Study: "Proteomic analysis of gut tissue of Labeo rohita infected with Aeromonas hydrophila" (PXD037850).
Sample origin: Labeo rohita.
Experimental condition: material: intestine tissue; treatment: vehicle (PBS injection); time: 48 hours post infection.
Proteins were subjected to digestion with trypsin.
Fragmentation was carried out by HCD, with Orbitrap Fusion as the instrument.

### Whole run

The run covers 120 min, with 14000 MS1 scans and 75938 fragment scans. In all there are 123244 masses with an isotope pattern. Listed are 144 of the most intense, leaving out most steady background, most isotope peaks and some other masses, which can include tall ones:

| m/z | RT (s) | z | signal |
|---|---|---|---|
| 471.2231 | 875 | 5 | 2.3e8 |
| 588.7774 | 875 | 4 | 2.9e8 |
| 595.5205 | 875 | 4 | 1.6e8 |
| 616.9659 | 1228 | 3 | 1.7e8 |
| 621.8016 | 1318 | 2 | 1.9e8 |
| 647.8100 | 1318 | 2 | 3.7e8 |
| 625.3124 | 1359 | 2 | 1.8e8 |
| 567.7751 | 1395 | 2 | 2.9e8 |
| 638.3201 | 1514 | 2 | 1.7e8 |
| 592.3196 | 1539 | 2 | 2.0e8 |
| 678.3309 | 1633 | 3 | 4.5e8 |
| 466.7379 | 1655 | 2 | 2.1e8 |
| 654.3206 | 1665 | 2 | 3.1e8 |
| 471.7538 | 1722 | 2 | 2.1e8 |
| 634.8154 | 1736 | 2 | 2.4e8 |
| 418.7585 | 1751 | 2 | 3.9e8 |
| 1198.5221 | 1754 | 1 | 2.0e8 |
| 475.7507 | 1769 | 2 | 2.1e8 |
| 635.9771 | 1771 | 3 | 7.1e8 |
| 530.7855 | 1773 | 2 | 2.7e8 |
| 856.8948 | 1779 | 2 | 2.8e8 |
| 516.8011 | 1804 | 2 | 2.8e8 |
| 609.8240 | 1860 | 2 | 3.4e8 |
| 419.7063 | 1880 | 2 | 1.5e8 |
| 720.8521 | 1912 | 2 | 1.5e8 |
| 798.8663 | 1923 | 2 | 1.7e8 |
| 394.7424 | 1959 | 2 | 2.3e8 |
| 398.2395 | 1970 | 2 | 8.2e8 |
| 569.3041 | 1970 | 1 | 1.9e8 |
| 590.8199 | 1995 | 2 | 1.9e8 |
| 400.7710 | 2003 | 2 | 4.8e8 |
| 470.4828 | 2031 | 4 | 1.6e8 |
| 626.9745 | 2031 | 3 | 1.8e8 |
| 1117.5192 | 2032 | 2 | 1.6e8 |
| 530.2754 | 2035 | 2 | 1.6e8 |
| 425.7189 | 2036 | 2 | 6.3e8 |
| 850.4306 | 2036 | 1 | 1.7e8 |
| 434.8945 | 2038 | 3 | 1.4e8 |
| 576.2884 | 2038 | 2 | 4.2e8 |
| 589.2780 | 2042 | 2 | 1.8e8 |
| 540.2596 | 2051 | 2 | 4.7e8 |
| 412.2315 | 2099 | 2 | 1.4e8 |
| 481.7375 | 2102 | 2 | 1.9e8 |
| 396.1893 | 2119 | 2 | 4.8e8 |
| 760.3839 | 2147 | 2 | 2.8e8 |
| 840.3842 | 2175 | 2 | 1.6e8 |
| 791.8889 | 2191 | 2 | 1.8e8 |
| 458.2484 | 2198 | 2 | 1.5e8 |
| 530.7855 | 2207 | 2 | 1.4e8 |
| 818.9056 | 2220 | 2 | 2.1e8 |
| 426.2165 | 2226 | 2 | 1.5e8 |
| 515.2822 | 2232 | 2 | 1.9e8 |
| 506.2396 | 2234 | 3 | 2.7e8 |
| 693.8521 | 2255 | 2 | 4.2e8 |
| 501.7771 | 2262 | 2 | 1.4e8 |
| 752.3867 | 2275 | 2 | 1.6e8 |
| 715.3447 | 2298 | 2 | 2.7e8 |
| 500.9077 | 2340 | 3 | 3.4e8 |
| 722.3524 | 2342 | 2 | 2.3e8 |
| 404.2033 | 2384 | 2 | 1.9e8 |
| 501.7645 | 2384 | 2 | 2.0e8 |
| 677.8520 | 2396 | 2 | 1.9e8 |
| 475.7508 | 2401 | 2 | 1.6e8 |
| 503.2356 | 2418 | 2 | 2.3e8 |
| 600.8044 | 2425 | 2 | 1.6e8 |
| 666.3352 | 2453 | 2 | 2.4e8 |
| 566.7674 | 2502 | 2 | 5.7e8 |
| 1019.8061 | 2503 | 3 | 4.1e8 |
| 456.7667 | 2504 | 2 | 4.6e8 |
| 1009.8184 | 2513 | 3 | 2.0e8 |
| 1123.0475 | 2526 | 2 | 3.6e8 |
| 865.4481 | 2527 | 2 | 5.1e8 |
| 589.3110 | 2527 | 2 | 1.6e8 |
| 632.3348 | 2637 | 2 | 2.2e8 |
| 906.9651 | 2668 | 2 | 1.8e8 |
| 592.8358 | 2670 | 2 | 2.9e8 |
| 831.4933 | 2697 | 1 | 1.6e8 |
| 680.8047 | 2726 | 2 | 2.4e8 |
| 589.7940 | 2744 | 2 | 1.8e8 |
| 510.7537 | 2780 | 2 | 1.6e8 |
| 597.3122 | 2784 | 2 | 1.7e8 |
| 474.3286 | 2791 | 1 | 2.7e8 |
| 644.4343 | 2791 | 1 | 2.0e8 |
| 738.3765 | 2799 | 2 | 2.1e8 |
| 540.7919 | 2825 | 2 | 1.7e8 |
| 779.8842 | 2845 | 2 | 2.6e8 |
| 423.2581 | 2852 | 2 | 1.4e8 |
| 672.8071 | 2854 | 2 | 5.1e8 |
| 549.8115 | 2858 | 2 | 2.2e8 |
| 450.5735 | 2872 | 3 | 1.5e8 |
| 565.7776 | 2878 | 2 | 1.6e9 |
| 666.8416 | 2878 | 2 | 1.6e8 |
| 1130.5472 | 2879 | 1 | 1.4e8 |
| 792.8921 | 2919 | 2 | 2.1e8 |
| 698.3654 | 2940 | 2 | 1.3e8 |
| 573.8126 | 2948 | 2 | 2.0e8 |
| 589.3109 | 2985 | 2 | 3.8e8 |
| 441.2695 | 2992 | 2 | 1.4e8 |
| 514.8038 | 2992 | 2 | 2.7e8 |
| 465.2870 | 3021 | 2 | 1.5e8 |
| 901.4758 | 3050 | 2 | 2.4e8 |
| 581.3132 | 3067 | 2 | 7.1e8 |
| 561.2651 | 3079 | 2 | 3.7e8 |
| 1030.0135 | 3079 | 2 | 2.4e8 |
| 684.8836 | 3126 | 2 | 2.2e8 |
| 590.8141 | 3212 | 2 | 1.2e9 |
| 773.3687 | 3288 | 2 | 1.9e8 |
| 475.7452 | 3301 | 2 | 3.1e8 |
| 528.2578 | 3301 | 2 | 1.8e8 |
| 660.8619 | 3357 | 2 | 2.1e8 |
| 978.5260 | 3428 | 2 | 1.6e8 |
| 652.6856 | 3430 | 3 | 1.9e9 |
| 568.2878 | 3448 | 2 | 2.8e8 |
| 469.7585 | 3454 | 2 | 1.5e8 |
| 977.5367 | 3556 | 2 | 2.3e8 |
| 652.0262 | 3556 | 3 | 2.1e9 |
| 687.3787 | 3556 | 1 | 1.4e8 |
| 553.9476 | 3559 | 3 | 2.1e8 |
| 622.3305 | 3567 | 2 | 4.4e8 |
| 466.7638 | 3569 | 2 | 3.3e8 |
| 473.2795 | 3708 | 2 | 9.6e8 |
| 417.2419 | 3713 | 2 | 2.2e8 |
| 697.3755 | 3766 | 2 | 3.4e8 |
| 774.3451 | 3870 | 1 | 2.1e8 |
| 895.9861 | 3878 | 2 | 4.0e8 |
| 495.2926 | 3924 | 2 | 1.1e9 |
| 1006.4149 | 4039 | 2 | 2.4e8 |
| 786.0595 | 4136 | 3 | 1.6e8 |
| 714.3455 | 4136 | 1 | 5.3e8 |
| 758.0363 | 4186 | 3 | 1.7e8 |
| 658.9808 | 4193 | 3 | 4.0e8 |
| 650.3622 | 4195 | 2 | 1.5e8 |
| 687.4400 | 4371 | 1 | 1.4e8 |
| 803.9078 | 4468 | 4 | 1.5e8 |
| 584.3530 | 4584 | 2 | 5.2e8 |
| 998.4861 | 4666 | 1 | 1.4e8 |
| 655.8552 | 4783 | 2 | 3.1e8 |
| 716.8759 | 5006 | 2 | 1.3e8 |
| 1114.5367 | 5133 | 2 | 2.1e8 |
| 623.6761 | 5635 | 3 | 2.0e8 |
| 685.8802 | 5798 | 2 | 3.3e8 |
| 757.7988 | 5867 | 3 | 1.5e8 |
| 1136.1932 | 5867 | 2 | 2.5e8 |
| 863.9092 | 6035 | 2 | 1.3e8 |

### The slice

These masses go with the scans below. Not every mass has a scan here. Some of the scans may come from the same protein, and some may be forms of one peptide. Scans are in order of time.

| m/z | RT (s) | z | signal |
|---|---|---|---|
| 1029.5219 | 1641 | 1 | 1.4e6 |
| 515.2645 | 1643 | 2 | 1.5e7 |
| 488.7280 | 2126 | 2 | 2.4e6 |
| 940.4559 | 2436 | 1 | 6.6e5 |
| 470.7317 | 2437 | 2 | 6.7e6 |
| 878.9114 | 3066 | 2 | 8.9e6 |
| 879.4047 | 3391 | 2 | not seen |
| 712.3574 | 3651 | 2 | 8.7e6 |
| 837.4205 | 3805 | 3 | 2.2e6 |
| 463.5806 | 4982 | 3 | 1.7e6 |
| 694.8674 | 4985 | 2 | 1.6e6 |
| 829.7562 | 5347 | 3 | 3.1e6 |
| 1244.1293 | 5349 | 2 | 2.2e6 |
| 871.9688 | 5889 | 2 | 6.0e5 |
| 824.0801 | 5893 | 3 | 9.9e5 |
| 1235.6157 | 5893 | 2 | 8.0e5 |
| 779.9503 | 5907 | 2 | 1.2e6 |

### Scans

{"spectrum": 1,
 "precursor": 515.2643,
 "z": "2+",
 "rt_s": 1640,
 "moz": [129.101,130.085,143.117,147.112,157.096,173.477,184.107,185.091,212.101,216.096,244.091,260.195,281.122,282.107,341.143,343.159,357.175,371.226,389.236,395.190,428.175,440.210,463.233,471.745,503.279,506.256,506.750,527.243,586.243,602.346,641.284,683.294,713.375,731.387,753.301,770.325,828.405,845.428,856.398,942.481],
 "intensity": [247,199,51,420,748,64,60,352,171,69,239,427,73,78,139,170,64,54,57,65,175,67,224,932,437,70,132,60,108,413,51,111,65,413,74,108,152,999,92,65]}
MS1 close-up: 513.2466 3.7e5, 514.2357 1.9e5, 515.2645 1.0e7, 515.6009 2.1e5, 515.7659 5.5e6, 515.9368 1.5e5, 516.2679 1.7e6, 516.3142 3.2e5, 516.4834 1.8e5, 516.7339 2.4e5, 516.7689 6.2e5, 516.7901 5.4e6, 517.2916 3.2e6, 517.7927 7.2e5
Call: SPNEVNEIK (confidence 0.99)
Protein: Annexin (H4Q32_005336, A0ABQ8N0F3)
Ion assignments: y7 = 845.43, y8 2+ = 471.75, a2 = 157.10, y4 = 503.28, y2 = 260.20, y1 = 147.11, y5 = 602.35, y6 = 731.39, b2 = 185.09, y1-H2O = 129.10, int(NE) = 244.09, y8-NH3 2+ = 463.23, y1-NH3 = 130.09, b4 = 428.18, int(PN) = 212.10, int(NEV) = 343.16, y7-NH3 = 828.41, int(PNE) = 341.14, precursor-NH3 2+ = 506.75, int(PNEVNE) = 683.29, b7 = 770.33, b3-NH3 = 282.11, b7-NH3 = 753.30, b3-H2O = 281.12, precursor-H2O 2+ = 506.26, int(NE-CO) = 216.10, int(PNEV) = 440.21, y6-H2O = 713.38, y8 = 942.48, int(NEI) = 357.18, int(PN-CO) = 184.11, b5 = 527.24, y3 = 389.24, y3-H2O = 371.23, b6 = 641.28

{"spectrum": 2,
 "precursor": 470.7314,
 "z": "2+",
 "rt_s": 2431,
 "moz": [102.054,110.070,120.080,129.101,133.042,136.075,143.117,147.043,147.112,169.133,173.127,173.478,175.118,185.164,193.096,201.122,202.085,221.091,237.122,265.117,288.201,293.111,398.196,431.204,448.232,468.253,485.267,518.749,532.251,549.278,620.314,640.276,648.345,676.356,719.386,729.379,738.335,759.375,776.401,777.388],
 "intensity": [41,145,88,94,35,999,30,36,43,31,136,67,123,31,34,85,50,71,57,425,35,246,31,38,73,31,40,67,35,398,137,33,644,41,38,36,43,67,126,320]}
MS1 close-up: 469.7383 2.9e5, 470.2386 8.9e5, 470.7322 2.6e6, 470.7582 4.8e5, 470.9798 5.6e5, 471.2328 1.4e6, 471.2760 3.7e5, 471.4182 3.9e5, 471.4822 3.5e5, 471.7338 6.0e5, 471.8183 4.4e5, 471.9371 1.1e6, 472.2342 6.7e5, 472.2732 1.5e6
Call: YEVTC[Carbamidomethyl]LR (confidence 0.99)
Protein: Annexin (H4Q32_005336, A0ABQ8N0F3)
Ion assignments: immonium Y = 136.08, y5 = 648.35, a2 = 265.12, y4 = 549.28, y6 = 777.39, b2 = 293.11, int(VT-CO) = 173.13, y1 = 175.12, int(VT) = 201.12, y3 = 448.23, y6-H2O = 759.38, immonium E = 102.05, y3-NH3 = 431.20, y4-NH3 = 532.25, y2 = 288.20, immonium C(cam) = 133.04

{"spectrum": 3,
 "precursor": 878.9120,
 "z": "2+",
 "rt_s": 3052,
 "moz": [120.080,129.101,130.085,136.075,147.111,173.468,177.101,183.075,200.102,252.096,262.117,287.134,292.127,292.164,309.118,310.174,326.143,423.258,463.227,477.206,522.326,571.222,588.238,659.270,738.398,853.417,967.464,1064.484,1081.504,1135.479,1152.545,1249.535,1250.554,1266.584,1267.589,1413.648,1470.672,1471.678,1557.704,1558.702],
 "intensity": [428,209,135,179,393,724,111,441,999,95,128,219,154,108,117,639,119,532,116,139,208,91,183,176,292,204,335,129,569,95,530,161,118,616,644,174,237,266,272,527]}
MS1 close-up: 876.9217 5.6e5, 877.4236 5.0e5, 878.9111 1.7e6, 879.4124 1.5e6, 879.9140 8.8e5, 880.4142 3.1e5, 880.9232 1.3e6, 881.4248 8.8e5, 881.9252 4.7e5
Call: AQSGFNANNDSEVLYK (confidence 0.99)
Protein: Annexin (H4Q32_005336, A0ABQ8N0F3)
Ion assignments: b2 = 200.10, y11 isotope = 1267.59, y2 = 310.17, y11 = 1266.58, y9 = 1081.50, y3 = 423.26, y10 = 1152.55, b2-NH3 = 183.08, immonium F = 120.08, y1 = 147.11, y8 = 967.46, y6 = 738.40, y14 = 1557.70, y13 isotope = 1471.68, y13 = 1470.67, b3 = 287.13, y1-H2O = 129.10, y4 = 522.33, y7 = 853.42, b6-NH3 = 588.24, immonium Y = 136.08, b7-NH3 = 659.27, y12 = 1413.65, int(SGF) = 292.13, y1-NH3 = 130.09, y9-NH3 = 1064.48, int(FN) = 262.12, b4-H2O = 326.14, y2-H2O = 292.16

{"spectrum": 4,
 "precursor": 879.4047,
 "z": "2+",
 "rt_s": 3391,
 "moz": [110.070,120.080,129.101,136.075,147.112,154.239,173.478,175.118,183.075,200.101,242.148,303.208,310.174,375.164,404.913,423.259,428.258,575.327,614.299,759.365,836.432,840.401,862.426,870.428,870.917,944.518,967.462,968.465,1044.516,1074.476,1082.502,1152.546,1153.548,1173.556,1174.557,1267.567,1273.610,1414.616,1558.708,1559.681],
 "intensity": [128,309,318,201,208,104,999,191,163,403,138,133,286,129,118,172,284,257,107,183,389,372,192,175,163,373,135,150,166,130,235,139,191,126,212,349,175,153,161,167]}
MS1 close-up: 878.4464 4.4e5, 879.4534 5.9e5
Against scan 3, this peptide measures about 0.99 Da heavier. The peaks in common include scan 3's b2, y1, y2, y3 and y8. Moved by the same mass: scan 3's y9 to 1082.50, y10 to 1153.55, y11 to 1267.57, y12 to 1414.62, y14 to 1558.71.
Call: AQSGFNAN[Deamidated]NDSEVLYK (confidence 0.65); or AQSGFNANN[Deamidated]DSEVLYK (confidence 0.25); or AQSGFN[Deamidated]ANNDSEVLYK (confidence 0.10)
Positional isomers that this scan does not fully resolve.
Protein: Annexin (H4Q32_005336, A0ABQ8N0F3)
Ion assignments (top candidate): b2 = 200.10, y11 = 1267.57, y1-H2O = 129.10, immonium F = 120.08, y2 = 310.17, y9 = 1082.50, y1 = 147.11, immonium Y = 136.08, y10 = 1153.55, y3 = 423.26, b2-NH3 = 183.08, y14 = 1558.71, y12 = 1414.62, y8 isotope = 968.47, y8 = 967.46

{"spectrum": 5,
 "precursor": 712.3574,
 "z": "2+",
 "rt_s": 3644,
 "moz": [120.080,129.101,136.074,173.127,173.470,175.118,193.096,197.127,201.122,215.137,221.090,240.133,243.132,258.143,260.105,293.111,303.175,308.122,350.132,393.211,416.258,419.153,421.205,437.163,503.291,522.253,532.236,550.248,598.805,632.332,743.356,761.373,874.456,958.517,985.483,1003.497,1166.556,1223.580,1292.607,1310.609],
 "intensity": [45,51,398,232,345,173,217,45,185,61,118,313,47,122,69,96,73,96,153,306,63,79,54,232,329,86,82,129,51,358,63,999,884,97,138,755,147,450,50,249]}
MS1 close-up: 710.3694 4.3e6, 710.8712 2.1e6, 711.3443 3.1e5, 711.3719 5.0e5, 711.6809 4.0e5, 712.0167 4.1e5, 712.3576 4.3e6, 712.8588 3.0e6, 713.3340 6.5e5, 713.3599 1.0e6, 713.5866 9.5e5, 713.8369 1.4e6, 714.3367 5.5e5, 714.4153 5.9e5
Call: LSGYEIEESIQR (confidence 0.99)
Protein: Annexin (H4Q32_005336, A0ABQ8N0F3)
Ion assignments: y6 = 761.37, y7 = 874.46, y8 = 1003.50, y10 = 1223.58, immonium Y = 136.07, y5 = 632.33, y4 = 503.29, b3-H2O = 240.13, a4 = 393.21, y11 = 1310.61, a2 = 173.13, int(SGYE) = 437.16, int(GY-CO) = 193.10, b2 = 201.12, y1 = 175.12, int(GYE) = 350.13, y9 = 1166.56, y8-H2O = 985.48, b5 = 550.25, b3 = 258.14, int(GY) = 221.09, int(YE) = 293.11, int(SGY) = 308.12, a5 = 522.25, b5-H2O = 532.24, y2 = 303.18, y6-H2O = 743.36, y3 = 416.26, int(EI-CO) = 215.14, b4 = 421.21, y11-H2O = 1292.61, int(EI) = 243.13

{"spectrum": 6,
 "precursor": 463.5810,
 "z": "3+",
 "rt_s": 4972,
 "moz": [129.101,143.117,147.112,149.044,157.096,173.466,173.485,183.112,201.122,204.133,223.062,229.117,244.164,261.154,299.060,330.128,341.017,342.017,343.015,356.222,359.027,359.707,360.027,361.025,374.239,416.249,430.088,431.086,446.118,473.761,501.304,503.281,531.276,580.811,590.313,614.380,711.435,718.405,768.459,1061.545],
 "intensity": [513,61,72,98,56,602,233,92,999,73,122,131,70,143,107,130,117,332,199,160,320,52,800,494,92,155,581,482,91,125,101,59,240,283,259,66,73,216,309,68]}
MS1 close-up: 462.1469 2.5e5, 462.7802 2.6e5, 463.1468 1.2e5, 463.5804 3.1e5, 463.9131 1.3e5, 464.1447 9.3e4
Call: DLVDDLKSELGGK (confidence 0.99)
Protein: Annexin (H4Q32_005336, A0ABQ8N0F3)
Ion assignments: a2 = 201.12, y1-H2O = 129.10, y11 2+ = 580.81, y6 = 590.31, y10 2+ = 531.28, y7 = 718.41, y8 2+ = 416.25, y3 = 261.15, b2 = 229.12, int(VDD) = 330.13, y9 2+ = 473.76, y4 = 374.24, y2 = 204.13, y1 = 147.11, y10 = 1061.55, y5 = 503.28, y7 2+ = 359.71

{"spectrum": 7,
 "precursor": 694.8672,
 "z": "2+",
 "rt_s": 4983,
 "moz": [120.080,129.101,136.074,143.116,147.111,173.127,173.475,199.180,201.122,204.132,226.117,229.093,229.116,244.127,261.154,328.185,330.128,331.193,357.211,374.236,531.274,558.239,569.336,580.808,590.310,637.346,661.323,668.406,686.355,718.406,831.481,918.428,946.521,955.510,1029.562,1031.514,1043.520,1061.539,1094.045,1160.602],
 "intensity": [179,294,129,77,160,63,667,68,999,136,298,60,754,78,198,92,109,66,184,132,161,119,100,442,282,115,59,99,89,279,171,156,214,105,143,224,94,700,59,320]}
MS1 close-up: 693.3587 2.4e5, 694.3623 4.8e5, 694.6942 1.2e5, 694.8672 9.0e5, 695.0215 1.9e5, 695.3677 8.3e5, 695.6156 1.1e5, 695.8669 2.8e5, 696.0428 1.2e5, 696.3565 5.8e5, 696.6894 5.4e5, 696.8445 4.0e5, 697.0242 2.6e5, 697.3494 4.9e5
Same neutral mass as scan 6, in a different charge state and at about the same time. The peaks in common include scan 6's y2, y3, y4, y6, y7, y10, y10 2+ and y11 2+.
Call: DLVDDLKSELGGK (confidence 0.99)
Protein: Annexin (H4Q32_005336, A0ABQ8N0F3)
Ion assignments: a2 = 201.12, b2 = 229.12, y10 = 1061.54, y11 2+ = 580.81, y11 = 1160.60, y1-H2O = 129.10, y6 = 590.31, y7 = 718.41, y9 = 946.52, y3 = 261.15, y4-NH3 = 357.21, y8 = 831.48, y10 2+ = 531.27, y1 = 147.11, y2 = 204.13, y4 = 374.24, b5 = 558.24, y12 2+ = 637.35, int(VDD) = 330.13, y10-H2O = 1043.52, b3 = 328.19, precursor-NH3 2+ = 686.36, y3-NH3 = 244.13

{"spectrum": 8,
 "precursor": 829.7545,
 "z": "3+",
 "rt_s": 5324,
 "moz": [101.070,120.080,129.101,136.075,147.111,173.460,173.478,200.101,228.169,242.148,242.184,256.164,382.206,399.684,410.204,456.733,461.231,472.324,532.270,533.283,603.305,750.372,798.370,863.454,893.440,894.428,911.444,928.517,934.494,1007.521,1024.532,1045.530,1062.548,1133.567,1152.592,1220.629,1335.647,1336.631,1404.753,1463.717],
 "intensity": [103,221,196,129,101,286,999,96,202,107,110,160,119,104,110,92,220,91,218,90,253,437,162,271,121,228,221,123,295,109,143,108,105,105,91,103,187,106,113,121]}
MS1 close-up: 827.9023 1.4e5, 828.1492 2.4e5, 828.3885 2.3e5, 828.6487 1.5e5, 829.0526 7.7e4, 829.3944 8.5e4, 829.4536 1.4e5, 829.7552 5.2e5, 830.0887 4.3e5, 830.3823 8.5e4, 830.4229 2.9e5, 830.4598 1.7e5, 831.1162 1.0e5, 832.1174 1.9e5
Call: QQGIQENLIQSDAQALFAAGEQK (confidence 0.99)
Protein: Annexin (H4Q32_005336, A0ABQ8N0F3)
Ion assignments: y7 = 750.37, y9 = 934.49, y8 = 863.45, y6 = 603.31, b8-NH3 = 894.43, b8 = 911.44, immonium F = 120.08, y4 = 461.23, y5 = 532.27, y1-H2O = 129.10, y13 = 1335.65, b7 = 798.37, b9 = 1024.53, y14 = 1463.72, b8-H2O = 893.44, b4-NH3 = 410.20, b9-NH3 = 1007.52, y10-NH3 = 1045.53, int(IQ) = 242.15, b12-H2O = 1336.63, y10 = 1062.55, a1 = 101.07, y1 = 147.11, int(AQ) = 200.10, b10 = 1152.59

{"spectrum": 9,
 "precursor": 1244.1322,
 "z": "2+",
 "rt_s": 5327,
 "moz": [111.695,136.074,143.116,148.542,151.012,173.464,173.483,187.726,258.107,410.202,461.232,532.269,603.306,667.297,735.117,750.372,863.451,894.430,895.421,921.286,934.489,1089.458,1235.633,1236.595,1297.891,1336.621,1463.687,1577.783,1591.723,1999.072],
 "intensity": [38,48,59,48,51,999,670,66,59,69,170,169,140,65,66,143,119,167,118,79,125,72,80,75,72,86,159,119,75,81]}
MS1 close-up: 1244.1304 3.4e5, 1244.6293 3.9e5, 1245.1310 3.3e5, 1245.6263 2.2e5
The same neutral mass as scan 8, at another charge and at about the same time. Recurring here: that scan's y4, y5, y6, y7, y8, y9 and y14.
Call: QQGIQENLIQSDAQALFAAGEQK (confidence 0.90)
Protein: Annexin (H4Q32_005336, A0ABQ8N0F3)
Ion assignments: y4 = 461.23, y5 = 532.27, b8-NH3 = 894.43, y14 = 1463.69, y7 = 750.37, y6 = 603.31, y9 = 934.49, y8 = 863.45, b12-H2O = 1336.62, b4-NH3 = 410.20, b6-NH3 = 667.30, int(AGE) = 258.11

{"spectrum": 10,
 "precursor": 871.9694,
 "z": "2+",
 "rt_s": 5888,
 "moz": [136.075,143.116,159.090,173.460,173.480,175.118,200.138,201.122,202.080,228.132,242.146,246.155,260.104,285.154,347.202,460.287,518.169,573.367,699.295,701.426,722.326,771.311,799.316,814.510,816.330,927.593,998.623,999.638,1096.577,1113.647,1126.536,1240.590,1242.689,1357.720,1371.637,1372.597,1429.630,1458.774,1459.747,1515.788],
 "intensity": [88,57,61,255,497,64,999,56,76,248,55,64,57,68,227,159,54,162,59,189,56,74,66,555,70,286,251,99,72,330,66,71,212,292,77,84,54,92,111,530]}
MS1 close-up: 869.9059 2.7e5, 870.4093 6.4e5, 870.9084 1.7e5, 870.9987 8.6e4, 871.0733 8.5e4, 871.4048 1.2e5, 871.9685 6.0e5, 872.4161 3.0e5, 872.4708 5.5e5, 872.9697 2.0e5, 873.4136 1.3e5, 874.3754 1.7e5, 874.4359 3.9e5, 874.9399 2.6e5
Call: [Carbamidomethyl]-GLGTDEDAILQLLTAR (confidence 0.65)
Protein: Annexin (H4Q32_005336, A0ABQ8N0F3), if the peptide is right
Ion assignments: a2 = 200.14, y7 = 814.51, y14 = 1515.79, y10 = 1113.65, y12 = 1357.72, y8 = 927.59, y9 = 998.62, b2 = 228.13, y3 = 347.20, y11 = 1242.69, y6 = 701.43, y5 = 573.37, y4 = 460.29, y13 = 1458.77, b8 = 816.33, b3 = 285.15, y2 = 246.16, y1 = 175.12, int(LQ) = 242.15

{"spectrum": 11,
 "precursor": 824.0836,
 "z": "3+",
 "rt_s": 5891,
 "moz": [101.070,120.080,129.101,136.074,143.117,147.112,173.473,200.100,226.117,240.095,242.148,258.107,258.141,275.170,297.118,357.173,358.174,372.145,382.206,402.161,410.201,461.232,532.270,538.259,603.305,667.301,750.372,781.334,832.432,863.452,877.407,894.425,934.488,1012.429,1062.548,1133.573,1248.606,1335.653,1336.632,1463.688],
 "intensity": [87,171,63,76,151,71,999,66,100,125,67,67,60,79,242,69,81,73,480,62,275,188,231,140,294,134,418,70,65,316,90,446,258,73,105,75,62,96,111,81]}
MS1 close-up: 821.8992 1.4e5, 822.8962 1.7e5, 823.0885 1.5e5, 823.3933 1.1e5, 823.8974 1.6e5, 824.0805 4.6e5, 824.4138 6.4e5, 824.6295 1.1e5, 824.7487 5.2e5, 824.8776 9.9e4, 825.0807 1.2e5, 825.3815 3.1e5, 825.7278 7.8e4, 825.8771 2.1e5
Against scan 8, this peptide measures about 17.01 Da lighter. The peaks in common include scan 8's y5, y6, y7, y8, y9, y10, y13 and y14. Moved by the same mass: that scan's b8 to 894.43.
Call: [Gln->pyro-Glu]-QQGIQENLIQSDAQALFAAGEQK (confidence 0.90)
Protein: Annexin (H4Q32_005336, A0ABQ8N0F3)
Ion assignments: a4 = 382.21, b8 = 894.43, y7 = 750.37, y8 = 863.45, y6 = 603.31, b4 = 410.20, y9 = 934.49, b3 = 297.12, y5 = 532.27, y4 = 461.23, immonium F = 120.08, b5 = 538.26, b6 = 667.30, b2 = 240.10, y10 = 1062.55, y13 = 1335.65, b8-NH3 = 877.41, immonium Q = 101.07, y14 = 1463.69, y2 = 275.17, y11 = 1133.57, int(QEN) = 372.15, y1 = 147.11, b7 = 781.33, int(ENL) = 357.17, int(QE) = 258.11, int(IQ) = 242.15, int(AQ) = 200.10, y1-H2O = 129.10, int(QSDA) = 402.16, y12 = 1248.61, y2-NH3 = 258.14

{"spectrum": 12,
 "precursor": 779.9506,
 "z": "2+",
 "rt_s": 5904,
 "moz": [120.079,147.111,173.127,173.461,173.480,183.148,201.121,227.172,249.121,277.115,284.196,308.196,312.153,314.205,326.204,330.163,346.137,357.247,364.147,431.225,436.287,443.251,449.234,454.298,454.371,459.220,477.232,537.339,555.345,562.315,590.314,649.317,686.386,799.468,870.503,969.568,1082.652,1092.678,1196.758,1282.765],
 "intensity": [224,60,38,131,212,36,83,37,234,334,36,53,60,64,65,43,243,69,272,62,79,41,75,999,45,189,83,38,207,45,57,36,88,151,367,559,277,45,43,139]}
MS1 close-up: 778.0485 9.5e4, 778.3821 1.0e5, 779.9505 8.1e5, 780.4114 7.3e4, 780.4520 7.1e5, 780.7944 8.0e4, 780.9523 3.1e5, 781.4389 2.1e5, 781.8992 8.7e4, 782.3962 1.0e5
Call: FESLIVALMTPPIK (confidence 0.99)
Protein: Annexin (H4Q32_005336, A0ABQ8N0F3)
Ion assignments: y4 = 454.30, y9 = 969.57, y8 = 870.50, b2 = 277.12, y10 = 1082.65, b3 = 364.15, b3-H2O = 346.14, a2 = 249.12, immonium F = 120.08, y5 = 555.35, b4-H2O = 459.22, y7 = 799.47, y12 = 1282.77, y6 = 686.39, b4 = 477.23, int(SL) = 201.12, y4-H2O = 436.29, a4 = 449.23, y3 = 357.25, int(SLI) = 314.21, int(ESL-H2O) = 312.15, y1 = 147.11, b5 = 590.31, int(PPI) = 308.20, a5 = 562.32, int(ESL) = 330.16, int(SL-CO) = 173.13, y5-H2O = 537.34, int(LI) = 227.17, int(IVA) = 284.20

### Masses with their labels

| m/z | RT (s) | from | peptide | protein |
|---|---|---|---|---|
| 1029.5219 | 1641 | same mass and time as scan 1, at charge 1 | SPNEVNEIK | Annexin (A0ABQ8N0F3) |
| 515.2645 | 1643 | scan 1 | SPNEVNEIK | Annexin (A0ABQ8N0F3) |
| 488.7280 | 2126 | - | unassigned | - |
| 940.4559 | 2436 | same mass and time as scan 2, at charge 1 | YEVTC[Carbamidomethyl]LR | Annexin (A0ABQ8N0F3) |
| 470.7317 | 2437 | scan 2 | YEVTC[Carbamidomethyl]LR | Annexin (A0ABQ8N0F3) |
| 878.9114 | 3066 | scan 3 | AQSGFNANNDSEVLYK | Annexin (A0ABQ8N0F3) |
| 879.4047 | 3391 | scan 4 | AQSGFNAN[Deamidated]NDSEVLYK (site uncertain) | Annexin (A0ABQ8N0F3) |
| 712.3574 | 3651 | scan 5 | LSGYEIEESIQR | Annexin (A0ABQ8N0F3) |
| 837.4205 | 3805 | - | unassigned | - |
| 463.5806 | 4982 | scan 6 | DLVDDLKSELGGK | Annexin (A0ABQ8N0F3) |
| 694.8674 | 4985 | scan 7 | DLVDDLKSELGGK | Annexin (A0ABQ8N0F3) |
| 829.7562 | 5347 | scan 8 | QQGIQENLIQSDAQALFAAGEQK | Annexin (A0ABQ8N0F3) |
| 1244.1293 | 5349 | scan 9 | QQGIQENLIQSDAQALFAAGEQK | Annexin (A0ABQ8N0F3) |
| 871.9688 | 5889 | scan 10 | [Carbamidomethyl]-GLGTDEDAILQLLTAR (uncertain) | Annexin (A0ABQ8N0F3), if the peptide is right |
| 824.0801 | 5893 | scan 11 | [Gln->pyro-Glu]-QQGIQENLIQSDAQALFAAGEQK | Annexin (A0ABQ8N0F3) |
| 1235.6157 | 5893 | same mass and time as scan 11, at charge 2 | [Gln->pyro-Glu]-QQGIQENLIQSDAQALFAAGEQK | Annexin (A0ABQ8N0F3) |
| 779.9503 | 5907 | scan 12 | FESLIVALMTPPIK | Annexin (A0ABQ8N0F3) |

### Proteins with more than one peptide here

- Scans 1, 2, 3, 4, 5, 6, 7, 8, 9, 11 and 12: 7 peptides of Annexin (H4Q32_005336, A0ABQ8N0F3). These scans cover residues 32-47, 85-118, 139-147, 183-205 and 235-246 of its 333 residues. Scan 10 may belong here too.